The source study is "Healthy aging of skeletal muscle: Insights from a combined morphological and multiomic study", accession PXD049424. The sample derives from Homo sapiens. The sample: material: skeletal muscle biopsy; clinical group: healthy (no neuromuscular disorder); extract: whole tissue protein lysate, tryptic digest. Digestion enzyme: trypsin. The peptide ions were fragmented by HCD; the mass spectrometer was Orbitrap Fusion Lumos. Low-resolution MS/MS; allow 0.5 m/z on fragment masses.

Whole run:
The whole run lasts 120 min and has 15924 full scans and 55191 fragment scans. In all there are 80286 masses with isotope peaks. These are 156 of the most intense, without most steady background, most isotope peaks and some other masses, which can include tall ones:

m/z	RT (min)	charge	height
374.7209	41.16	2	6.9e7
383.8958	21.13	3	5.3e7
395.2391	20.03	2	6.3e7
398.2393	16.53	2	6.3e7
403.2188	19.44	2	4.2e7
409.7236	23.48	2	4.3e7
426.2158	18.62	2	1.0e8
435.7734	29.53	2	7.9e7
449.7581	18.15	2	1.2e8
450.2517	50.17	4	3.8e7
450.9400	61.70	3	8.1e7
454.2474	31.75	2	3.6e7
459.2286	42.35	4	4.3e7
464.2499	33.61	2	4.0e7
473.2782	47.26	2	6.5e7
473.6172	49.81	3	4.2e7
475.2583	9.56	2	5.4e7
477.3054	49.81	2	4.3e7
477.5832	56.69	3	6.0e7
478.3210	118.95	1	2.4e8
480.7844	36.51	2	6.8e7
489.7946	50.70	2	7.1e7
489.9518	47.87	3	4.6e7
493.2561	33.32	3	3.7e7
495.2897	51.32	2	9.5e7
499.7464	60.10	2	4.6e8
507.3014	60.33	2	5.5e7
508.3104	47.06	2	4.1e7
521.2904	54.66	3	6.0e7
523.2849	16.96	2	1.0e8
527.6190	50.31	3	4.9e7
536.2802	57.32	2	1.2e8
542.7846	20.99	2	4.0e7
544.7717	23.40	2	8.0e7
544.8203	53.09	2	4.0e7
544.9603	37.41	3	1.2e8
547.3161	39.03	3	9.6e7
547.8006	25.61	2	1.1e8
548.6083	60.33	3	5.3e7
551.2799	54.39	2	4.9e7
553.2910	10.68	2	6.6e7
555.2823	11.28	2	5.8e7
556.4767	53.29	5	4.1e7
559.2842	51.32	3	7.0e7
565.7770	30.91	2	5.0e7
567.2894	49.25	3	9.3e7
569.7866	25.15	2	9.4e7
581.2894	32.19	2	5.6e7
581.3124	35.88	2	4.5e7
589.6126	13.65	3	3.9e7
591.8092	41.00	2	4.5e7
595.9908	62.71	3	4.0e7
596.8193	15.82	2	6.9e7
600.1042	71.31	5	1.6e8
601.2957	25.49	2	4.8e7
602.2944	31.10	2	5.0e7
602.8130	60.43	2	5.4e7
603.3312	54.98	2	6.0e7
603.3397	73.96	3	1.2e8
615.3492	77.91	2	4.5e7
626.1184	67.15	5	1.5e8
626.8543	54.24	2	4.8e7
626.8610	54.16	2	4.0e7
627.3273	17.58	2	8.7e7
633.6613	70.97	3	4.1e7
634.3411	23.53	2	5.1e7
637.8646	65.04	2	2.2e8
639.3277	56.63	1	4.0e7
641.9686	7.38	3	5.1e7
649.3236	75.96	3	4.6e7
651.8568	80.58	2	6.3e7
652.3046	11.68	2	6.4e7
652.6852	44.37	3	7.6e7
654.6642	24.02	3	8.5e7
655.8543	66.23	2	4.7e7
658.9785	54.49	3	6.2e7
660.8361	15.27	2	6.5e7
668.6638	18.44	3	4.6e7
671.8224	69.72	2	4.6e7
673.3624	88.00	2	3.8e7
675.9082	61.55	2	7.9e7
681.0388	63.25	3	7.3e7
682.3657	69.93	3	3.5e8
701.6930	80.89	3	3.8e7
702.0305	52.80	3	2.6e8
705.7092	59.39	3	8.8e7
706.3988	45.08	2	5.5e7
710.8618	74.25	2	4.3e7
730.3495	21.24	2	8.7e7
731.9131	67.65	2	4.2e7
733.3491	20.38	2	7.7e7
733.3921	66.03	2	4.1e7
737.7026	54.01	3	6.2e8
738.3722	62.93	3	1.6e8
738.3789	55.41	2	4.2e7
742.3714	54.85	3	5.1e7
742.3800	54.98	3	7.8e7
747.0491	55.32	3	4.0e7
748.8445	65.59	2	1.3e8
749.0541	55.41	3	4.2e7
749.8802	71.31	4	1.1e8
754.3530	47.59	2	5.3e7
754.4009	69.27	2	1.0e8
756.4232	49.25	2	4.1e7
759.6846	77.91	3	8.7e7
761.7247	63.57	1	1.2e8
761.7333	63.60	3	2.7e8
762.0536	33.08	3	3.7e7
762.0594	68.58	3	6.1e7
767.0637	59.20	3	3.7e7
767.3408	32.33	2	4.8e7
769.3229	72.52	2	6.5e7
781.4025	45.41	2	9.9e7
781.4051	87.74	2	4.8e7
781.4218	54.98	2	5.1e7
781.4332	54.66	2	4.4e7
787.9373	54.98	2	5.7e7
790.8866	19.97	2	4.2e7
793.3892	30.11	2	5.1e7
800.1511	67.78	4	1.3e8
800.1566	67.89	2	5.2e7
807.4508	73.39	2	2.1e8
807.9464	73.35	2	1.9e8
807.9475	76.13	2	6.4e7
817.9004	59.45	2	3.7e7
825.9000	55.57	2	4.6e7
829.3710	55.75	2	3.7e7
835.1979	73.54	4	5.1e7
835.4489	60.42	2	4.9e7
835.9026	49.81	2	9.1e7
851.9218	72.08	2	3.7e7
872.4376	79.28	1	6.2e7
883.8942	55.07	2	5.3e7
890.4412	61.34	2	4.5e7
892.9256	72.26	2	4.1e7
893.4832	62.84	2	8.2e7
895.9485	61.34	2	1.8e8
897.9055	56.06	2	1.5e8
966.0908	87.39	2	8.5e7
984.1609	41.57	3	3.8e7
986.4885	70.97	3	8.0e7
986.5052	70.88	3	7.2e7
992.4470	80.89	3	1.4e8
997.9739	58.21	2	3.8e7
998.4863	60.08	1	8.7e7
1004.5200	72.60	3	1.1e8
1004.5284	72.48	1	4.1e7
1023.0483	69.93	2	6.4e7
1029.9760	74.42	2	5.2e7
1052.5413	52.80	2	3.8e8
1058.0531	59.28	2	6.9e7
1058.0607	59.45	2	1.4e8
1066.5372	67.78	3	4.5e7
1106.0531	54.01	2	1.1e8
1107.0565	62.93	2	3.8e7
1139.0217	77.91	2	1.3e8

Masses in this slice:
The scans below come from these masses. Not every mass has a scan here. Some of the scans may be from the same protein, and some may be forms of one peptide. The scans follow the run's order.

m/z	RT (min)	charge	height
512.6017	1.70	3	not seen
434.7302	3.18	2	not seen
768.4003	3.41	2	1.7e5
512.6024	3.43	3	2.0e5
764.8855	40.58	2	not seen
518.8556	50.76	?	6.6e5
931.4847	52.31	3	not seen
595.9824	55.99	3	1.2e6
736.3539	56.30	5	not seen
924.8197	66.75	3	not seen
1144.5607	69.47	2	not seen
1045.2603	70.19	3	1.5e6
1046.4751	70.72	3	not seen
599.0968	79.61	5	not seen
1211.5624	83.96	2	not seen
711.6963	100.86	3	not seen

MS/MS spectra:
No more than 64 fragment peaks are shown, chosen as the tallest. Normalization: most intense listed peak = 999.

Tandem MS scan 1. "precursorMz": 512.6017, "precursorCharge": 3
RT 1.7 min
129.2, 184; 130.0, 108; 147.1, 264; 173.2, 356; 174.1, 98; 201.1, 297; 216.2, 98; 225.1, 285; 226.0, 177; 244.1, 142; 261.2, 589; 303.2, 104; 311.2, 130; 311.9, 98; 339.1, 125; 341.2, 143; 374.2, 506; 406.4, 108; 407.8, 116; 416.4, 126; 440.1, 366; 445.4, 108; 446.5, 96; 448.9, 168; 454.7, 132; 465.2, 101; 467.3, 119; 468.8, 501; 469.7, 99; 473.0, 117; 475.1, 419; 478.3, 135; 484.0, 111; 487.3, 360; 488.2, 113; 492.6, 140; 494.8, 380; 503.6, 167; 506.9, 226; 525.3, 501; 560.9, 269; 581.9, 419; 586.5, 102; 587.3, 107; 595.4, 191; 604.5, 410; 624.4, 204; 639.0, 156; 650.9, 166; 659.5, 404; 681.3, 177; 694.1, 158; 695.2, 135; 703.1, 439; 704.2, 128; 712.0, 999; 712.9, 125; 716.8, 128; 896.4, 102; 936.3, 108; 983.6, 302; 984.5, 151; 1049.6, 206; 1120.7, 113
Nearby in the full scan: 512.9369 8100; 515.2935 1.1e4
Ranked matches:
1. LSQSHSNTGHIINK | confident, 99%
Fragment assignments:
129.2, 184 <?>; 130.0, 108 <?>; 147.1, 264 <y1>; 173.2, 356 <a2>; 174.1, 98 <?>; 201.1, 297 <b2>; 216.2, 98 <?>; 225.1, 285 <?>; 226.0, 177 <?>; 244.1, 142 <y2-NH3 or y4^2+>; 261.2, 589 <y2>; 303.2, 104 <?>; 311.2, 130 <b3-H2O>; 311.9, 98 <?>; 339.1, 125 <?>; 341.2, 143 <y6^2+>; 374.2, 506 <y3>; 406.4, 108 <?>; 407.8, 116 <?>; 416.4, 126 <?>; 440.1, 366 <?>; 445.4, 108 <?>; 446.5, 96 <?>; 448.9, 168 <y8^2+>; 454.7, 132 <?>; 465.2, 101 <?>; 467.3, 119 <?>; 468.8, 501 <?>; 469.7, 99 <?>; 473.0, 117 <?>; 475.1, 419 <y13^3+>; 478.3, 135 <?>; 484.0, 111 <?>; 487.3, 360 <y4>; 488.2, 113 <y4 iso1>; 492.6, 140 <y9^2+>; 494.8, 380 <?>; 503.6, 167 <?>; 506.9, 226 <p-H2O^3+>; 525.3, 501 <b10^2+>; 560.9, 269 <y10^2+>; 581.9, 419 <b11^2+>; 586.5, 102 <?>; 587.3, 107 <?>; 595.4, 191 <?>; 604.5, 410 <y11^2+>; 624.4, 204 <y5>; 639.0, 156 <?>; 650.9, 166 <?>; 659.5, 404 <?>; 681.3, 177 <y6>; 694.1, 158 <?>; 695.2, 135 <?>; 703.1, 439 <?>; 704.2, 128 <?>; 712.0, 999 <y13^2+>; 712.9, 125 <?>; 716.8, 128 <?>; 896.4, 102 <y8>; 936.3, 108 <?>; 983.6, 302 <y9>; 984.5, 151 <y9 iso1>; 1049.6, 206 <?>; 1120.7, 113 <y10>

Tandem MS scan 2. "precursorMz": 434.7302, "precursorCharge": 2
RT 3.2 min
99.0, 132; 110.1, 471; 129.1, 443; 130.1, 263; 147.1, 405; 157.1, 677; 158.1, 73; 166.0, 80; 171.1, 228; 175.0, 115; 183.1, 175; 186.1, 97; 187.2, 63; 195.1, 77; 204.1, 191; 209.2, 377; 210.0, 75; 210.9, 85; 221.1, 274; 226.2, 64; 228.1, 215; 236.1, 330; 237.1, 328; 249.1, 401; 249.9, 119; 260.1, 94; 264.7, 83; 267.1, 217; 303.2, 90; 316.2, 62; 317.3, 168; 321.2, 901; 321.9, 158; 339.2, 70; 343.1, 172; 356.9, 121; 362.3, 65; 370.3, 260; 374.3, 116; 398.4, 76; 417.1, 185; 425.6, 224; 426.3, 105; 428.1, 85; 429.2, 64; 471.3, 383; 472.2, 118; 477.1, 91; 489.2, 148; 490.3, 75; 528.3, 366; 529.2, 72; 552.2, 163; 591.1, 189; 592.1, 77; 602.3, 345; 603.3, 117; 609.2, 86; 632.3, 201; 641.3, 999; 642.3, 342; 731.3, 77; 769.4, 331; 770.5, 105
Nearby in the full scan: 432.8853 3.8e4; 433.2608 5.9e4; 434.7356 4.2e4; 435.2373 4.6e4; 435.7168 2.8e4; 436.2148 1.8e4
Ranked matches:
1. EHIDNIK | confident, 99%
Fragment assignments:
99.0, 132 <?>; 110.1, 471 <Imm-H>; 129.1, 443 <y1-H2O>; 130.1, 263 <?>; 147.1, 405 <y1>; 157.1, 677 <?>; 158.1, 73 <?>; 166.0, 80 <?>; 171.1, 228 <?>; 175.0, 115 <?>; 183.1, 175 <?>; 186.1, 97 <?>; 187.2, 63 <?>; 195.1, 77 <?>; 204.1, 191 <?>; 209.2, 377 <?>; 210.0, 75 <?>; 210.9, 85 <?>; 221.1, 274 <?>; 226.2, 64 <?>; 228.1, 215 <?>; 236.1, 330 <?>; 237.1, 328 <?>; 249.1, 401 <b2-H2O>; 249.9, 119 <?>; 260.1, 94 <y2>; 264.7, 83 <?>; 267.1, 217 <b2>; 303.2, 90 <?>; 316.2, 62 <?>; 317.3, 168 <?>; 321.2, 901 <?>; 321.9, 158 <?>; 339.2, 70 <?>; 343.1, 172 <?>; 356.9, 121 <?>; 362.3, 65 <b3-H2O>; 370.3, 260 <y6^2+>; 374.3, 116 <y3>; 398.4, 76 <?>; 417.1, 185 <?>; 425.6, 224 <p-H2O^2+>; 426.3, 105 <?>; 428.1, 85 <?>; 429.2, 64 <?>; 471.3, 383 <?>; 472.2, 118 <?>; 477.1, 91 <b4-H2O>; 489.2, 148 <y4>; 490.3, 75 <?>; 528.3, 366 <?>; 529.2, 72 <?>; 552.2, 163 <?>; 591.1, 189 <?>; 592.1, 77 <?>; 602.3, 345 <y5>; 603.3, 117 <y5 iso1>; 609.2, 86 <b5>; 632.3, 201 <?>; 641.3, 999 <?>; 642.3, 342 <?>; 731.3, 77 <?>; 769.4, 331 <?>; 770.5, 105 <?>

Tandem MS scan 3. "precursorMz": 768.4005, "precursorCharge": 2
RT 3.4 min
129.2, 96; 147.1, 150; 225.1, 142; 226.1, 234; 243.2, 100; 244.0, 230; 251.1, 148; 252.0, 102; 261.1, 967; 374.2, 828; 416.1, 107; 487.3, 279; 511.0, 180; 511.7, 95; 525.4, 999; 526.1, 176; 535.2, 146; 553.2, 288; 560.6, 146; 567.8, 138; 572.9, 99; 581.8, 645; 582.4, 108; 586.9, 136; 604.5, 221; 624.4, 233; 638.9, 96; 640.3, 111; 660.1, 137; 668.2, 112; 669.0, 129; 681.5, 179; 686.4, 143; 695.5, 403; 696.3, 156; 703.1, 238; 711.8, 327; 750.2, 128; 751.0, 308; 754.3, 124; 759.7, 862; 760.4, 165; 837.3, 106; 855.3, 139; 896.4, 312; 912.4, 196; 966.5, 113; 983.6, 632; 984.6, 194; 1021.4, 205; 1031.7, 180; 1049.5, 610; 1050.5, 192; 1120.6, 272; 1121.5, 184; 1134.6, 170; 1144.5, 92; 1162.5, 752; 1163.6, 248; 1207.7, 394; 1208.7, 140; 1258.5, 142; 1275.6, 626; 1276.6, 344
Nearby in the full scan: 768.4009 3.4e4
Same neutral mass as scan 1, at another charge, but 2 min later. Shared peaks include that scan's y4, y5, y6, y8, y9, y10, y11^2+ and y13^2+.
Ranked matches:
1. LSQSHSNTGHIINK | confident, 99%
Fragment assignments:
129.2, 96 <?>; 147.1, 150 <y1>; 225.1, 142 <?>; 226.1, 234 <?>; 243.2, 100 <y2-H2O>; 244.0, 230 <?>; 251.1, 148 <?>; 252.0, 102 <?>; 261.1, 967 <y2>; 374.2, 828 <y3>; 416.1, 107 <b4>; 487.3, 279 <y4>; 511.0, 180 <?>; 511.7, 95 <?>; 525.4, 999 <b10^2+ or a5>; 526.1, 176 <?>; 535.2, 146 <b5-H2O>; 553.2, 288 <b5>; 560.6, 146 <?>; 567.8, 138 <?>; 572.9, 99 <?>; 581.8, 645 <b11^2+>; 582.4, 108 <?>; 586.9, 136 <?>; 604.5, 221 <y11^2+>; 624.4, 233 <y5>; 638.9, 96 <?>; 640.3, 111 <b6>; 660.1, 137 <?>; 668.2, 112 <y12^2+>; 669.0, 129 <?>; 681.5, 179 <y6>; 686.4, 143 <?>; 695.5, 403 <b13^2+>; 696.3, 156 <?>; 703.1, 238 <?>; 711.8, 327 <y13^2+>; 750.2, 128 <?>; 751.0, 308 <?>; 754.3, 124 <b7>; 759.7, 862 <p-H2O^2+>; 760.4, 165 <?>; 837.3, 106 <b8-H2O>; 855.3, 139 <b8>; 896.4, 312 <y8>; 912.4, 196 <b9>; 966.5, 113 <y9-NH3>; 983.6, 632 <y9>; 984.6, 194 <y9 iso1>; 1021.4, 205 <?>; 1031.7, 180 <?>; 1049.5, 610 <b10>; 1050.5, 192 <b10 iso1>; 1120.6, 272 <y10>; 1121.5, 184 <y10 iso1>; 1134.6, 170 <a11>; 1144.5, 92 <b11-H2O>; 1162.5, 752 <b11>; 1163.6, 248 <b11 iso1>; 1207.7, 394 <y11>; 1208.7, 140 <y11 iso1>; 1258.5, 142 <b12-NH3>; 1275.6, 626 <b12>; 1276.6, 344 <b12 iso1>

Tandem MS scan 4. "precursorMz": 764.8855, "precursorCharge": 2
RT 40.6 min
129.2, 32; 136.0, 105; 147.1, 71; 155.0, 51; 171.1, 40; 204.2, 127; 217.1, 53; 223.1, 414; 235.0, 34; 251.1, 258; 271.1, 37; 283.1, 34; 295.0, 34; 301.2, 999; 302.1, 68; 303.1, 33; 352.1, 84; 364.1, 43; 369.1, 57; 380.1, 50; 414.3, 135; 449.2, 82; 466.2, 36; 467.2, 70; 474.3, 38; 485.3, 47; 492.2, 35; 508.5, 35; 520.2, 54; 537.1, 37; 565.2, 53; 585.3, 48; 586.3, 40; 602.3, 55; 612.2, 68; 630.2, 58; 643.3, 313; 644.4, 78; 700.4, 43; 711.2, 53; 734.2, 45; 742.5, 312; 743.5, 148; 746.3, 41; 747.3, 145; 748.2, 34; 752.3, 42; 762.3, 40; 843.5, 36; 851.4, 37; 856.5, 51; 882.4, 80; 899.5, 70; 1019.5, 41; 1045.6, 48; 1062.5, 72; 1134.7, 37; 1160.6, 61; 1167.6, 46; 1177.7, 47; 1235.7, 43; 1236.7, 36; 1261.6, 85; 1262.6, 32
Ranked matches:
1. SYTDYR(cit)VGTALPGK | fairly confident, 90%
Fragment assignments:
129.2, 32 <?>; 136.0, 105 <Imm-Y>; 147.1, 71 <y1>; 155.0, 51 <?>; 171.1, 40 <?>; 204.2, 127 <y2>; 217.1, 53 <?>; 223.1, 414 <a2>; 235.0, 34 <?>; 251.1, 258 <b2>; 271.1, 37 <?>; 283.1, 34 <y3-H2O>; 295.0, 34 <?>; 301.2, 999 <y3>; 302.1, 68 <?>; 303.1, 33 <?>; 352.1, 84 <b3>; 364.1, 43 <?>; 369.1, 57 <?>; 380.1, 50 <?>; 414.3, 135 <y4>; 449.2, 82 <b4-H2O>; 466.2, 36 <?>; 467.2, 70 <b4>; 474.3, 38 <?>; 485.3, 47 <y5>; 492.2, 35 <?>; 508.5, 35 <?>; 520.2, 54 <?>; 537.1, 37 <?>; 565.2, 53 <?>; 585.3, 48 <?>; 586.3, 40 <y6>; 602.3, 55 <a5>; 612.2, 68 <b5-H2O>; 630.2, 58 <b5>; 643.3, 313 <y7>; 644.4, 78 <y7 iso1>; 700.4, 43 <?>; 711.2, 53 <?>; 734.2, 45 <?>; 742.5, 312 <y8>; 743.5, 148 <y8 iso1>; 746.3, 41 <?>; 747.3, 145 <?>; 748.2, 34 <?>; 752.3, 42 <?>; 762.3, 40 <?>; 843.5, 36 <?>; 851.4, 37 <?>; 856.5, 51 <?>; 882.4, 80 <y9-NH3>; 899.5, 70 <y9>; 1019.5, 41 <?>; 1045.6, 48 <y10-NH3>; 1062.5, 72 <y10>; 1134.7, 37 <?>; 1160.6, 61 <y11-NH3>; 1167.6, 46 <?>; 1177.7, 47 <y11>; 1235.7, 43 <?>; 1236.7, 36 <?>; 1261.6, 85 <y12-NH3>; 1262.6, 32 <y12-NH3 iso1>

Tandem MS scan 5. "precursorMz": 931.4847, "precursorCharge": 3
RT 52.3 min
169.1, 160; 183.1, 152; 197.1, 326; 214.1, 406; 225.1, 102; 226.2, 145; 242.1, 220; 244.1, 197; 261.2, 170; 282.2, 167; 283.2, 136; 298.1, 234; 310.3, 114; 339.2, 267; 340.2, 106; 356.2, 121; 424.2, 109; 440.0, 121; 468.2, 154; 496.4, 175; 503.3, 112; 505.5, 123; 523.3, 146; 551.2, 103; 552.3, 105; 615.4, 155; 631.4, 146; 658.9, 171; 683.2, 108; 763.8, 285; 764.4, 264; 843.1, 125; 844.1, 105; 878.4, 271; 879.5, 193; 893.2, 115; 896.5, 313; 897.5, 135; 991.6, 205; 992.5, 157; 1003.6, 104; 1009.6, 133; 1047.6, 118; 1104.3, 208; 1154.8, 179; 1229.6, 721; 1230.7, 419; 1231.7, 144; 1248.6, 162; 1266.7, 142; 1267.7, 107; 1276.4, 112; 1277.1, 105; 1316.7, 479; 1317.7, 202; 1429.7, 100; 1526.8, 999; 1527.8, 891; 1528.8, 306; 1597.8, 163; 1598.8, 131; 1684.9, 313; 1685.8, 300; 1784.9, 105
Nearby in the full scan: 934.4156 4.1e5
Ranked matches:
1. QLNETGGPVLVSAPISPEEQDKLENK | confident, 99%
Fragment assignments:
169.1, 160 <?>; 183.1, 152 <?>; 197.1, 326 <?>; 214.1, 406 <a2>; 225.1, 102 <b2-NH3>; 226.2, 145 <?>; 242.1, 220 <b2>; 244.1, 197 <?>; 261.2, 170 <y2>; 282.2, 167 <?>; 283.2, 136 <?>; 298.1, 234 <?>; 310.3, 114 <?>; 339.2, 267 <b3-NH3>; 340.2, 106 <?>; 356.2, 121 <b3>; 424.2, 109 <?>; 440.0, 121 <?>; 468.2, 154 <b4-NH3>; 496.4, 175 <?>; 503.3, 112 <y4>; 505.5, 123 <b10^2+>; 523.3, 146 <?>; 551.2, 103 <?>; 552.3, 105 <?>; 615.4, 155 <y10^2+ or a6>; 631.4, 146 <y5>; 658.9, 171 <y11^2+>; 683.2, 108 <?>; 763.8, 285 <y13^2+>; 764.4, 264 <?>; 843.1, 125 <y15^2+>; 844.1, 105 <?>; 878.4, 271 <b9-H2O>; 879.5, 193 <?>; 893.2, 115 <?>; 896.5, 313 <b9>; 897.5, 135 <b9 iso1>; 991.6, 205 <b10-H2O>; 992.5, 157 <?>; 1003.6, 104 <y8>; 1009.6, 133 <b10>; 1047.6, 118 <?>; 1104.3, 208 <y21^2+>; 1154.8, 179 <y22^2+>; 1229.6, 721 <y10>; 1230.7, 419 <y10 iso1>; 1231.7, 144 <?>; 1248.6, 162 <b13-H2O>; 1266.7, 142 <b13 or b24^2+>; 1267.7, 107 <?>; 1276.4, 112 <y24^2+>; 1277.1, 105 <?>; 1316.7, 479 <y11>; 1317.7, 202 <y11 iso1>; 1429.7, 100 <y12>; 1526.8, 999 <y13>; 1527.8, 891 <y13 iso1>; 1528.8, 306 <?>; 1597.8, 163 <y14>; 1598.8, 131 <y14 iso1>; 1684.9, 313 <y15>; 1685.8, 300 <y15 iso1>; 1784.9, 105 <?>

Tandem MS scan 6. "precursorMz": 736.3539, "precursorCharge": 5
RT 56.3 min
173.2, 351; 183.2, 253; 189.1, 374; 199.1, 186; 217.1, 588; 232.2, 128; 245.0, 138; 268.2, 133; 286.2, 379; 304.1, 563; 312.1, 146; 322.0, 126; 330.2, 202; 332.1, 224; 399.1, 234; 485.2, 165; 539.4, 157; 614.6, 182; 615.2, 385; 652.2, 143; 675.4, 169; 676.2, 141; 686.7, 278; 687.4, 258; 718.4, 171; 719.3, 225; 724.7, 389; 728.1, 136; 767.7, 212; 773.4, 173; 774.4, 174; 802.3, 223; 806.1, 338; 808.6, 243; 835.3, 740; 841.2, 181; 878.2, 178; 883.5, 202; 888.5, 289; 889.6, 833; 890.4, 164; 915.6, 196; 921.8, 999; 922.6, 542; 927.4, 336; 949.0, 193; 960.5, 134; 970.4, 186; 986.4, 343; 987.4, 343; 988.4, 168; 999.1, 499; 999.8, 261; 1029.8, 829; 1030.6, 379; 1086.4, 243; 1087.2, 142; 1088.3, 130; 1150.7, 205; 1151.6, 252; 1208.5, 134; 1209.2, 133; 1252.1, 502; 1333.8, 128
Ranked matches:
1. SESLGPISELYSDELSEPEHEAARPVYPPHEGR | confident, 99%
Fragment assignments:
173.2, 351 <?>; 183.2, 253 <?>; 189.1, 374 <a2>; 199.1, 186 <b2-H2O>; 217.1, 588 <b2>; 232.2, 128 <y2>; 245.0, 138 <?>; 268.2, 133 <?>; 286.2, 379 <b3-H2O or b6^2+>; 304.1, 563 <b3>; 312.1, 146 <?>; 322.0, 126 <?>; 330.2, 202 <?>; 332.1, 224 <?>; 399.1, 234 <b4-H2O>; 485.2, 165 <?>; 539.4, 157 <?>; 614.6, 182 <?>; 615.2, 385 <?>; 652.2, 143 <?>; 675.4, 169 <y6-NH3 or y12^2+>; 676.2, 141 <?>; 686.7, 278 <?>; 687.4, 258 <?>; 718.4, 171 <?>; 719.3, 225 <?>; 724.7, 389 <y19^3+>; 728.1, 136 <?>; 767.7, 212 <y20^3+>; 773.4, 173 <?>; 774.4, 174 <?>; 802.3, 223 <?>; 806.1, 338 <y21^3+>; 808.6, 243 <y14^2+>; 835.3, 740 <?>; 841.2, 181 <?>; 878.2, 178 <?>; 883.5, 202 <?>; 888.5, 289 <?>; 889.6, 833 <?>; 890.4, 164 <?>; 915.6, 196 <?>; 921.8, 999 <y16^2+>; 922.6, 542 <?>; 927.4, 336 <?>; 949.0, 193 <?>; 960.5, 134 <?>; 970.4, 186 <?>; 986.4, 343 <y17^2+>; 987.4, 343 <?>; 988.4, 168 <?>; 999.1, 499 <y26^3+>; 999.8, 261 <?>; 1029.8, 829 <y18^2+>; 1030.6, 379 <?>; 1086.4, 243 <y19^2+>; 1087.2, 142 <?>; 1088.3, 130 <?>; 1150.7, 205 <y20^2+>; 1151.6, 252 <?>; 1208.5, 134 <y21^2+>; 1209.2, 133 <?>; 1252.1, 502 <?>; 1333.8, 128 <?>

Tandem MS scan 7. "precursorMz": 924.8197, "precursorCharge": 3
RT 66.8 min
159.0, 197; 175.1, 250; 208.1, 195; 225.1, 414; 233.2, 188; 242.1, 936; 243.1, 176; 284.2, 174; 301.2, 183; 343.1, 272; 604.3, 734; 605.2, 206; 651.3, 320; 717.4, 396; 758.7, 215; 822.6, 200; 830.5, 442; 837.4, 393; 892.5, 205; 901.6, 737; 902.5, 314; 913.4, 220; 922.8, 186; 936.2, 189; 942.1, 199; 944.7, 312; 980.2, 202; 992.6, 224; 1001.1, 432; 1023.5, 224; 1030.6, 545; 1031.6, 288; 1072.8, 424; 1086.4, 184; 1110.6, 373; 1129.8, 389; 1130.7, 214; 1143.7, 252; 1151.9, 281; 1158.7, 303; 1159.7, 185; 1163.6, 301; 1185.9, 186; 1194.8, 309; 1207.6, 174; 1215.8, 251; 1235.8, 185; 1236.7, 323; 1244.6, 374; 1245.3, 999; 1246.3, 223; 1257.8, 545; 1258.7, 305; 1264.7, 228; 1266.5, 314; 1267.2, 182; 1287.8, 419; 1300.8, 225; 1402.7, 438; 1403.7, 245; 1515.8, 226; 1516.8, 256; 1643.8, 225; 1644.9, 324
Ranked matches:
1. LQTENGELSR(cit)QLDEKEALISQLTR | leaning, 80%
2. LQTENGELSRQ(deam)LDEKEALISQLTR | doubtful, 5%
Same sequence; the site is what is uncertain.
Fragment assignments for the leading candidate:
159.0, 197 <?>; 175.1, 250 <y1>; 208.1, 195 <?>; 225.1, 414 <b2-NH3>; 233.2, 188 <?>; 242.1, 936 <b2>; 243.1, 176 <?>; 284.2, 174 <?>; 301.2, 183 <?>; 343.1, 272 <b3>; 604.3, 734 <y5>; 605.2, 206 <y5 iso1>; 651.3, 320 <?>; 717.4, 396 <y6>; 758.7, 215 <y13^2+>; 822.6, 200 <y14^2+>; 830.5, 442 <y7>; 837.4, 393 <?>; 892.5, 205 <?>; 901.6, 737 <y8>; 902.5, 314 <y8 iso1>; 913.4, 220 <?>; 922.8, 186 <?>; 936.2, 189 <?>; 942.1, 199 <?>; 944.7, 312 <y16^2+>; 980.2, 202 <?>; 992.6, 224 <?>; 1001.1, 432 <y17^2+>; 1023.5, 224 <?>; 1030.6, 545 <y9>; 1031.6, 288 <y9 iso1>; 1072.8, 424 <?>; 1086.4, 184 <?>; 1110.6, 373 <?>; 1129.8, 389 <?>; 1130.7, 214 <?>; 1143.7, 252 <?>; 1151.9, 281 <?>; 1158.7, 303 <y10>; 1159.7, 185 <y10 iso1>; 1163.6, 301 <?>; 1185.9, 186 <?>; 1194.8, 309 <?>; 1207.6, 174 <?>; 1215.8, 251 <y21^2+>; 1235.8, 185 <?>; 1236.7, 323 <?>; 1244.6, 374 <?>; 1245.3, 999 <?>; 1246.3, 223 <?>; 1257.8, 545 <?>; 1258.7, 305 <?>; 1264.7, 228 <?>; 1266.5, 314 <y22^2+>; 1267.2, 182 <?>; 1287.8, 419 <y11>; 1300.8, 225 <?>; 1402.7, 438 <y12>; 1403.7, 245 <y12 iso1>; 1515.8, 226 <y13>; 1516.8, 256 <y13 iso1>; 1643.8, 225 <y14>; 1644.9, 324 <?>

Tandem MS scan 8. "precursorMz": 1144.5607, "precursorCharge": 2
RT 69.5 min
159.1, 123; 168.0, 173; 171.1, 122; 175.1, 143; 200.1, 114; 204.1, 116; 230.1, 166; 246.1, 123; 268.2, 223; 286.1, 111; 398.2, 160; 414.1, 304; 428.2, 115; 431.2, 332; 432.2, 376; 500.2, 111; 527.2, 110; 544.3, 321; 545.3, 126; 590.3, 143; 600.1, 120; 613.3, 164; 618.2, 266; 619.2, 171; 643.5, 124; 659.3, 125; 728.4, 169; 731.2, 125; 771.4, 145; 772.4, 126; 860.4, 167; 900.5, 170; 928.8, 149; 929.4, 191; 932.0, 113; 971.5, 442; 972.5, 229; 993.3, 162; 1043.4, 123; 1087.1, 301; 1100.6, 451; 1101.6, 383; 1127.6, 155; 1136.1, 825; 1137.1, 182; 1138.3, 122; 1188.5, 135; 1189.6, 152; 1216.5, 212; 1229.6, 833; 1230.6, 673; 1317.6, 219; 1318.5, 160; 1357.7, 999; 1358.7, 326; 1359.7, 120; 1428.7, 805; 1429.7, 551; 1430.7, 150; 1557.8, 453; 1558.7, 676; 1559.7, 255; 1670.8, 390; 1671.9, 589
Ranked matches:
1. DSTQWLEAKEEAEQVLGQAR | confident, 99%
Fragment assignments:
159.1, 123 <Imm-W>; 168.0, 173 <?>; 171.1, 122 <?>; 175.1, 143 <a2 or y1>; 200.1, 114 <?>; 204.1, 116 <?>; 230.1, 166 <?>; 246.1, 123 <y2>; 268.2, 223 <?>; 286.1, 111 <b3-H2O>; 398.2, 160 <?>; 414.1, 304 <b4-H2O>; 428.2, 115 <?>; 431.2, 332 <y4>; 432.2, 376 <b4>; 500.2, 111 <?>; 527.2, 110 <?>; 544.3, 321 <y5>; 545.3, 126 <y5 iso1>; 590.3, 143 <a5>; 600.1, 120 <b5-H2O>; 613.3, 164 <?>; 618.2, 266 <b5>; 619.2, 171 <?>; 643.5, 124 <y6>; 659.3, 125 <b11^2+>; 728.4, 169 <?>; 731.2, 125 <b6>; 771.4, 145 <y7>; 772.4, 126 <?>; 860.4, 167 <b7>; 900.5, 170 <y8>; 928.8, 149 <?>; 929.4, 191 <b16^2+ or y16^2+>; 932.0, 113 <?>; 971.5, 442 <y9>; 972.5, 229 <y9 iso1>; 993.3, 162 <y17^2+>; 1043.4, 123 <?>; 1087.1, 301 <y19^2+>; 1100.6, 451 <y10>; 1101.6, 383 <y10 iso1>; 1127.6, 155 <?>; 1136.1, 825 <?>; 1137.1, 182 <?>; 1138.3, 122 <?>; 1188.5, 135 <b10>; 1189.6, 152 <?>; 1216.5, 212 <?>; 1229.6, 833 <y11>; 1230.6, 673 <y11 iso1>; 1317.6, 219 <b11>; 1318.5, 160 <b11 iso1>; 1357.7, 999 <y12>; 1358.7, 326 <y12 iso1>; 1359.7, 120 <?>; 1428.7, 805 <y13>; 1429.7, 551 <y13 iso1>; 1430.7, 150 <?>; 1557.8, 453 <y14>; 1558.7, 676 <?>; 1559.7, 255 <?>; 1670.8, 390 <y15>; 1671.9, 589 <?>

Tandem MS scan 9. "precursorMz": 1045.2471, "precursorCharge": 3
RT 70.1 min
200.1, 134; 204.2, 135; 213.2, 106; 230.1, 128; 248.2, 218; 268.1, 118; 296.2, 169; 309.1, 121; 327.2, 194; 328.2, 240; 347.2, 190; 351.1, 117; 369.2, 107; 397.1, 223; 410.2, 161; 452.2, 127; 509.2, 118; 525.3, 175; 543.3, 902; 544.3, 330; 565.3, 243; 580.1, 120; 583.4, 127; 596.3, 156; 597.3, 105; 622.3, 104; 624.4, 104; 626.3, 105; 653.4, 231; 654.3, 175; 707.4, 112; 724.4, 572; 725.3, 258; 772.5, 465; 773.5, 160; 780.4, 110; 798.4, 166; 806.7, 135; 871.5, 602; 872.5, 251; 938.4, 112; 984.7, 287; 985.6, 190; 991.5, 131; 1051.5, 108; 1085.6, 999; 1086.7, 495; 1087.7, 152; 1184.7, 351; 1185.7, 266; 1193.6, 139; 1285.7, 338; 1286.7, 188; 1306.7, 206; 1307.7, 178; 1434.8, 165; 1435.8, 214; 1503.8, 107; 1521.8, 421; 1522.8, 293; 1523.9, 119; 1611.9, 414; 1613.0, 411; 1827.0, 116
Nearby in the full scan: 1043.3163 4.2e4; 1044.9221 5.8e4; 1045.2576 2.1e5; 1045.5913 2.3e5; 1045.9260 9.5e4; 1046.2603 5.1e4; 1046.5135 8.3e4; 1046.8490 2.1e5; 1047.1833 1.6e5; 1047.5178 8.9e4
Ranked matches:
1. AKQPDLAPGLTTIGASPTQ(deam)TVTLVTQPVVTK | tentative, 55%
2. AKQPDLAPGLTTIGASPTQTVTLVTQPVVTK as its M+1 isotope | doubtful, 30%
3. AKQPDLAPGLTTIGASPTQTVTLVTQ(deam)PVVTK | doubtful, 5%
Fragment assignments for the leading candidate:
200.1, 134 <b2>; 204.2, 135 <?>; 213.2, 106 <b4^2+>; 230.1, 128 <y2-H2O>; 248.2, 218 <y2>; 268.1, 118 <?>; 296.2, 169 <?>; 309.1, 121 <?>; 327.2, 194 <b6^2+>; 328.2, 240 <b3>; 347.2, 190 <y3>; 351.1, 117 <?>; 369.2, 107 <?>; 397.1, 223 <?>; 410.2, 161 <?>; 452.2, 127 <?>; 509.2, 118 <?>; 525.3, 175 <y5-H2O>; 543.3, 902 <y5>; 544.3, 330 <y5 iso1>; 565.3, 243 <?>; 580.1, 120 <?>; 583.4, 127 <?>; 596.3, 156 <?>; 597.3, 105 <?>; 622.3, 104 <?>; 624.4, 104 <?>; 626.3, 105 <?>; 653.4, 231 <b6 or y6-H2O>; 654.3, 175 <?>; 707.4, 112 <b7-NH3>; 724.4, 572 <b7>; 725.3, 258 <b7 iso1>; 772.5, 465 <y7>; 773.5, 160 <y7 iso1>; 780.4, 110 <?>; 798.4, 166 <?>; 806.7, 135 <?>; 871.5, 602 <y8>; 872.5, 251 <y8 iso1>; 938.4, 112 <?>; 984.7, 287 <y9>; 985.6, 190 <y9 iso1>; 991.5, 131 <b10>; 1051.5, 108 <?>; 1085.6, 999 <y10>; 1086.7, 495 <y10 iso1>; 1087.7, 152 <?>; 1184.7, 351 <y11>; 1185.7, 266 <y11 iso1>; 1193.6, 139 <b12>; 1285.7, 338 <y12>; 1286.7, 188 <y12 iso1>; 1306.7, 206 <b13>; 1307.7, 178 <b13 iso1>; 1434.8, 165 <b15>; 1435.8, 214 <?>; 1503.8, 107 <b16-H2O>; 1521.8, 421 <b16>; 1522.8, 293 <b16 iso1>; 1523.9, 119 <?>; 1611.9, 414 <?>; 1613.0, 411 <?>; 1827.0, 116 <?>

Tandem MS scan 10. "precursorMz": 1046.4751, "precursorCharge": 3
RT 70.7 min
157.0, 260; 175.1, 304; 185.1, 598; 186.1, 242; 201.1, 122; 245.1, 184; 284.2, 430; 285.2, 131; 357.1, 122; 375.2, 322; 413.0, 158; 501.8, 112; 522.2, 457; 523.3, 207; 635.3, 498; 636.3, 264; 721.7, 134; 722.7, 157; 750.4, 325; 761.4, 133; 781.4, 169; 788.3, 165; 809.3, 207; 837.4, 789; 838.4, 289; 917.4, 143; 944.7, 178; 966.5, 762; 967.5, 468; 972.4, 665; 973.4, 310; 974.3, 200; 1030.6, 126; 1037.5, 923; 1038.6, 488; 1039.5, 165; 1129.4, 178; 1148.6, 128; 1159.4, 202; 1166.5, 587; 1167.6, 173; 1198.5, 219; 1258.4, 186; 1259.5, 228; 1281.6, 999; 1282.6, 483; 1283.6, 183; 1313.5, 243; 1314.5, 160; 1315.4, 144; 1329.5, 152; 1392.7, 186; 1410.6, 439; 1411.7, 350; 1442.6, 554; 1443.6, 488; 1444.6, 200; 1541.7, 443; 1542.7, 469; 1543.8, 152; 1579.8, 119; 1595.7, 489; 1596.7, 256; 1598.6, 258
Ranked matches:
1. ALVLDC(cam)HYPEDEVGQEDEAESDIFSIR as its M+1 isotope | fairly confident, 90%
Fragment assignments:
157.0, 260 <?>; 175.1, 304 <y1>; 185.1, 598 <b2>; 186.1, 242 <?>; 201.1, 122 <?>; 245.1, 184 <?>; 284.2, 430 <b3>; 285.2, 131 <?>; 357.1, 122 <y3-H2O>; 375.2, 322 <y3>; 413.0, 158 <?>; 501.8, 112 <?>; 522.2, 457 <y4>; 523.3, 207 <y4 iso1>; 635.3, 498 <y5>; 636.3, 264 <y5 iso1>; 721.7, 134 <b12^2+>; 722.7, 157 <?>; 750.4, 325 <y6>; 761.4, 133 <?>; 781.4, 169 <a7>; 788.3, 165 <?>; 809.3, 207 <b7>; 837.4, 789 <y7>; 838.4, 289 <y7 iso1>; 917.4, 143 <?>; 944.7, 178 <?>; 966.5, 762 <y8>; 967.5, 468 <y8 iso1>; 972.4, 665 <b8>; 973.4, 310 <b8 iso1>; 974.3, 200 <?>; 1030.6, 126 <?>; 1037.5, 923 <y9>; 1038.6, 488 <y9 iso1>; 1039.5, 165 <?>; 1129.4, 178 <?>; 1148.6, 128 <y10-H2O>; 1159.4, 202 <?>; 1166.5, 587 <y10>; 1167.6, 173 <y10 iso1>; 1198.5, 219 <b10>; 1258.4, 186 <?>; 1259.5, 228 <?>; 1281.6, 999 <y11>; 1282.6, 483 <y11 iso1>; 1283.6, 183 <?>; 1313.5, 243 <b11>; 1314.5, 160 <b11 iso1>; 1315.4, 144 <?>; 1329.5, 152 <?>; 1392.7, 186 <y12-H2O>; 1410.6, 439 <y12>; 1411.7, 350 <y12 iso1>; 1442.6, 554 <b12>; 1443.6, 488 <b12 iso1>; 1444.6, 200 <?>; 1541.7, 443 <b13>; 1542.7, 469 <b13 iso1>; 1543.8, 152 <?>; 1579.8, 119 <?>; 1595.7, 489 <y14>; 1596.7, 256 <y14 iso1>; 1598.6, 258 <b14>

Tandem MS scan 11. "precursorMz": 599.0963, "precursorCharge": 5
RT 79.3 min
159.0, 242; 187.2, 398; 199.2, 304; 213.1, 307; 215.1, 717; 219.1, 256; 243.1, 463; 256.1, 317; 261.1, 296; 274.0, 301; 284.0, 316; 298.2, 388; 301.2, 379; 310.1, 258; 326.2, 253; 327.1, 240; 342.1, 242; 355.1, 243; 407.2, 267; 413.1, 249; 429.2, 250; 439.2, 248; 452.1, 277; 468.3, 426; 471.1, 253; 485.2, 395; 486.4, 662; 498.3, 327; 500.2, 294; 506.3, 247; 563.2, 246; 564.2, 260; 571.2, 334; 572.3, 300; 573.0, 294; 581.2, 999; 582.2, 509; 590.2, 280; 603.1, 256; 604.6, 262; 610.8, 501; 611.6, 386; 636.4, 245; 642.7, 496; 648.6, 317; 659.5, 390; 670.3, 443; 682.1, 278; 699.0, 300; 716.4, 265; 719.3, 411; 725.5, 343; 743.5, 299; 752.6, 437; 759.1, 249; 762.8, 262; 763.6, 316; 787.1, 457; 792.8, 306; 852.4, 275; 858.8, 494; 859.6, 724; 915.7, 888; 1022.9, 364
Ranked matches:
1. GSELETAMETLINVFHAHSGKEGDKYK | confident, 99%
Fragment assignments:
159.0, 242 <?>; 187.2, 398 <?>; 199.2, 304 <?>; 213.1, 307 <?>; 215.1, 717 <?>; 219.1, 256 <?>; 243.1, 463 <?>; 256.1, 317 <?>; 261.1, 296 <?>; 274.0, 301 <b3>; 284.0, 316 <?>; 298.2, 388 <?>; 301.2, 379 <?>; 310.1, 258 <y2>; 326.2, 253 <?>; 327.1, 240 <?>; 342.1, 242 <?>; 355.1, 243 <?>; 407.2, 267 <?>; 413.1, 249 <?>; 429.2, 250 <?>; 439.2, 248 <?>; 452.1, 277 <?>; 468.3, 426 <?>; 471.1, 253 <?>; 485.2, 395 <?>; 486.4, 662 <?>; 498.3, 327 <?>; 500.2, 294 <?>; 506.3, 247 <y9^2+>; 563.2, 246 <?>; 564.2, 260 <?>; 571.2, 334 <?>; 572.3, 300 <?>; 573.0, 294 <?>; 581.2, 999 <?>; 582.2, 509 <?>; 590.2, 280 <?>; 603.1, 256 <?>; 604.6, 262 <?>; 610.8, 501 <y16^3+ or y11^2+>; 611.6, 386 <?>; 636.4, 245 <?>; 642.7, 496 <?>; 648.6, 317 <y17^3+>; 659.5, 390 <?>; 670.3, 443 <?>; 682.1, 278 <y18^3+>; 699.0, 300 <?>; 716.4, 265 <?>; 719.3, 411 <?>; 725.5, 343 <?>; 743.5, 299 <y13-H2O^2+>; 752.6, 437 <y13^2+>; 759.1, 249 <?>; 762.8, 262 <?>; 763.6, 316 <?>; 787.1, 457 <?>; 792.8, 306 <?>; 852.4, 275 <b24^3+>; 858.8, 494 <y15^2+>; 859.6, 724 <?>; 915.7, 888 <y16^2+>; 1022.9, 364 <y18^2+>

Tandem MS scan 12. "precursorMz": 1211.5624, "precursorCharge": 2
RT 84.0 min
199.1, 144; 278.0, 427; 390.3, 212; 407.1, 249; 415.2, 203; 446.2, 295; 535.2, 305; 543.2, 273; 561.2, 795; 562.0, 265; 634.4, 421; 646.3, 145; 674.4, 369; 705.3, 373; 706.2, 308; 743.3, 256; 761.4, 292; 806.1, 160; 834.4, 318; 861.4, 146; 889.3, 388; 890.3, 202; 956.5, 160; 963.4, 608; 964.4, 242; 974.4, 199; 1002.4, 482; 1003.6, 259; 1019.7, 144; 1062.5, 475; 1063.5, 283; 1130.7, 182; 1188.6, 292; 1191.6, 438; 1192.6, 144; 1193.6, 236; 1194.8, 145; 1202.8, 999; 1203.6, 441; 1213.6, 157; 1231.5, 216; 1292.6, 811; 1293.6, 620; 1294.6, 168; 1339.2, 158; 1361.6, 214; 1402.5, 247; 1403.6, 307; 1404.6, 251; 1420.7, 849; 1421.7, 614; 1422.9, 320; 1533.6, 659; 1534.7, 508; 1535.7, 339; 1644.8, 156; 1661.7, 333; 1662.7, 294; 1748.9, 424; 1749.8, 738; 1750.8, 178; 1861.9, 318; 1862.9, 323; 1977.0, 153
Ranked matches:
1. KMDADLSQLQTEVEEAVQECR | confident, 99%
Fragment assignments:
199.1, 144 <?>; 278.0, 427 <y2>; 390.3, 212 <?>; 407.1, 249 <y3>; 415.2, 203 <?>; 446.2, 295 <b4>; 535.2, 305 <y4>; 543.2, 273 <b5-H2O>; 561.2, 795 <b5>; 562.0, 265 <b5 iso1>; 634.4, 421 <y5>; 646.3, 145 <a6>; 674.4, 369 <b6>; 705.3, 373 <y6>; 706.2, 308 <?>; 743.3, 256 <b7-H2O>; 761.4, 292 <b7>; 806.1, 160 <?>; 834.4, 318 <y7>; 861.4, 146 <a8>; 889.3, 388 <b8>; 890.3, 202 <b8 iso1>; 956.5, 160 <?>; 963.4, 608 <y8>; 964.4, 242 <y8 iso1>; 974.4, 199 <a9>; 1002.4, 482 <b9>; 1003.6, 259 <?>; 1019.7, 144 <?>; 1062.5, 475 <y9>; 1063.5, 283 <y9 iso1>; 1130.7, 182 <?>; 1188.6, 292 <?>; 1191.6, 438 <y10>; 1192.6, 144 <y10 iso1>; 1193.6, 236 <?>; 1194.8, 145 <?>; 1202.8, 999 <p-H2O^2+>; 1203.6, 441 <?>; 1213.6, 157 <b11-H2O>; 1231.5, 216 <?>; 1292.6, 811 <y11>; 1293.6, 620 <y11 iso1>; 1294.6, 168 <?>; 1339.2, 158 <?>; 1361.6, 214 <?>; 1402.5, 247 <?>; 1403.6, 307 <y12-NH3>; 1404.6, 251 <y12-NH3 iso1>; 1420.7, 849 <y12>; 1421.7, 614 <y12 iso1>; 1422.9, 320 <?>; 1533.6, 659 <y13>; 1534.7, 508 <y13 iso1>; 1535.7, 339 <?>; 1644.8, 156 <y14-NH3>; 1661.7, 333 <y14>; 1662.7, 294 <y14 iso1>; 1748.9, 424 <y15>; 1749.8, 738 <?>; 1750.8, 178 <?>; 1861.9, 318 <y16>; 1862.9, 323 <y16 iso1>; 1977.0, 153 <y17>

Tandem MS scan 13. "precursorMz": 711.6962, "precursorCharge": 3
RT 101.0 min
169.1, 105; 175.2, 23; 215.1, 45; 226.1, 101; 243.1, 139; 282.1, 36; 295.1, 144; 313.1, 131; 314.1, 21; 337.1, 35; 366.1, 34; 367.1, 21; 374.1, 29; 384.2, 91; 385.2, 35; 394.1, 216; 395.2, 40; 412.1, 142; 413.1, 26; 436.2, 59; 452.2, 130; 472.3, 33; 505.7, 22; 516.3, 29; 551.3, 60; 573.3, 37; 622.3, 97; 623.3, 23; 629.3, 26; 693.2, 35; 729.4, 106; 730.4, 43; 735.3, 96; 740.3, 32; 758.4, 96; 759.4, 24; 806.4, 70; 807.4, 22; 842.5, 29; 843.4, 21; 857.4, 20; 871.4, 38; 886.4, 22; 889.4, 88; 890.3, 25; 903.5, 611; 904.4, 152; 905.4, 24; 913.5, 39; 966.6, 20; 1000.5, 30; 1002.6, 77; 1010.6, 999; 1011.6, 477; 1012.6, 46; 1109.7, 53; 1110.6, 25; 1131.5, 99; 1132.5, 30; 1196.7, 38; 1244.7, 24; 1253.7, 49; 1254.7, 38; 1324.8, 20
Ranked matches:
1. LEMPSSLMLEVPALADFNR | confident, 99%
Fragment assignments:
169.1, 105 <?>; 175.2, 23 <y1>; 215.1, 45 <a2>; 226.1, 101 <b2-NH3>; 243.1, 139 <b2>; 282.1, 36 <?>; 295.1, 144 <?>; 313.1, 131 <?>; 314.1, 21 <?>; 337.1, 35 <?>; 366.1, 34 <?>; 367.1, 21 <?>; 374.1, 29 <b3>; 384.2, 91 <?>; 385.2, 35 <?>; 394.1, 216 <?>; 395.2, 40 <?>; 412.1, 142 <?>; 413.1, 26 <?>; 436.2, 59 <y3>; 452.2, 130 <y8^2+>; 472.3, 33 <?>; 505.7, 22 <?>; 516.3, 29 <?>; 551.3, 60 <y4>; 573.3, 37 <?>; 622.3, 97 <y5>; 623.3, 23 <y5 iso1>; 629.3, 26 <?>; 693.2, 35 <?>; 729.4, 106 <?>; 730.4, 43 <?>; 735.3, 96 <y6>; 740.3, 32 <b7-H2O>; 758.4, 96 <b7>; 759.4, 24 <b7 iso1>; 806.4, 70 <y7>; 807.4, 22 <y7 iso1>; 842.5, 29 <?>; 843.4, 21 <?>; 857.4, 20 <?>; 871.4, 38 <?>; 886.4, 22 <?>; 889.4, 88 <b8>; 890.3, 25 <b8 iso1>; 903.5, 611 <y8>; 904.4, 152 <y8 iso1>; 905.4, 24 <?>; 913.5, 39 <?>; 966.6, 20 <?>; 1000.5, 30 <?>; 1002.6, 77 <?>; 1010.6, 999 <y18^2+>; 1011.6, 477 <?>; 1012.6, 46 <?>; 1109.7, 53 <?>; 1110.6, 25 <?>; 1131.5, 99 <y10 or b10>; 1132.5, 30 <?>; 1196.7, 38 <?>; 1244.7, 24 <y11>; 1253.7, 49 <?>; 1254.7, 38 <?>; 1324.8, 20 <?>

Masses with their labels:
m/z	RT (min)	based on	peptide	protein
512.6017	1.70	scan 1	LSQSHSNTGHIINK	CAVIN4
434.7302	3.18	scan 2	EHIDNIK	CAVIN4
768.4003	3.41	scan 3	LSQSHSNTGHIINK	CAVIN4
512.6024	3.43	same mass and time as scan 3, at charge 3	LSQSHSNTGHIINK	CAVIN4
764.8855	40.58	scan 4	SYTDYR(cit)VGTALPGK	GBE1
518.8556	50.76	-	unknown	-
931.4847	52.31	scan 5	QLNETGGPVLVSAPISPEEQDKLENK	DMD
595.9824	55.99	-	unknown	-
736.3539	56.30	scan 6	SESLGPISELYSDELSEPEHEAARPVYPPHEGR	CAVIN4
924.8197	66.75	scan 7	LQTENGELSR(cit)QLDEKEALISQLTR (site uncertain)	MYH7
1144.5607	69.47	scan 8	DSTQWLEAKEEAEQVLGQAR	DMD
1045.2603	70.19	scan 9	AKQPDLAPGLTTIGASPTQ(deam)TVTLVTQPVVTK (modification uncertain)	DMD
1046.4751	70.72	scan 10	ALVLDC(cam)HYPEDEVGQEDEAESDIFSIR as its M+1 isotope	C1QBP
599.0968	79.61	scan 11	GSELETAMETLINVFHAHSGKEGDKYK	S100A1
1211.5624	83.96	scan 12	KMDADLSQLQTEVEEAVQECR	MYH7
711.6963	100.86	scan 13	LEMPSSLMLEVPALADFNR	DMD

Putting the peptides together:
- Scans 1, 2, 3 and 6: 3 peptides of Caveolae-associated protein 4 (CAVIN4, Q5BKX8). These scans cover residues 75-88, 193-199 and 300-332 of its 364 residues.
- Scans 5, 8, 9 and 13: 4 peptides of Dystrophin (DMD, P11532). These scans cover residues 2269-2294, 2422-2452, 2459-2477 and 2581-2600 of its 3685 residues.
- Scans 7 and 12: 2 peptides of Myosin-7 (MYH7, P12883). These scans cover residues 1280-1303 and 1729-1749 of its 1935 residues.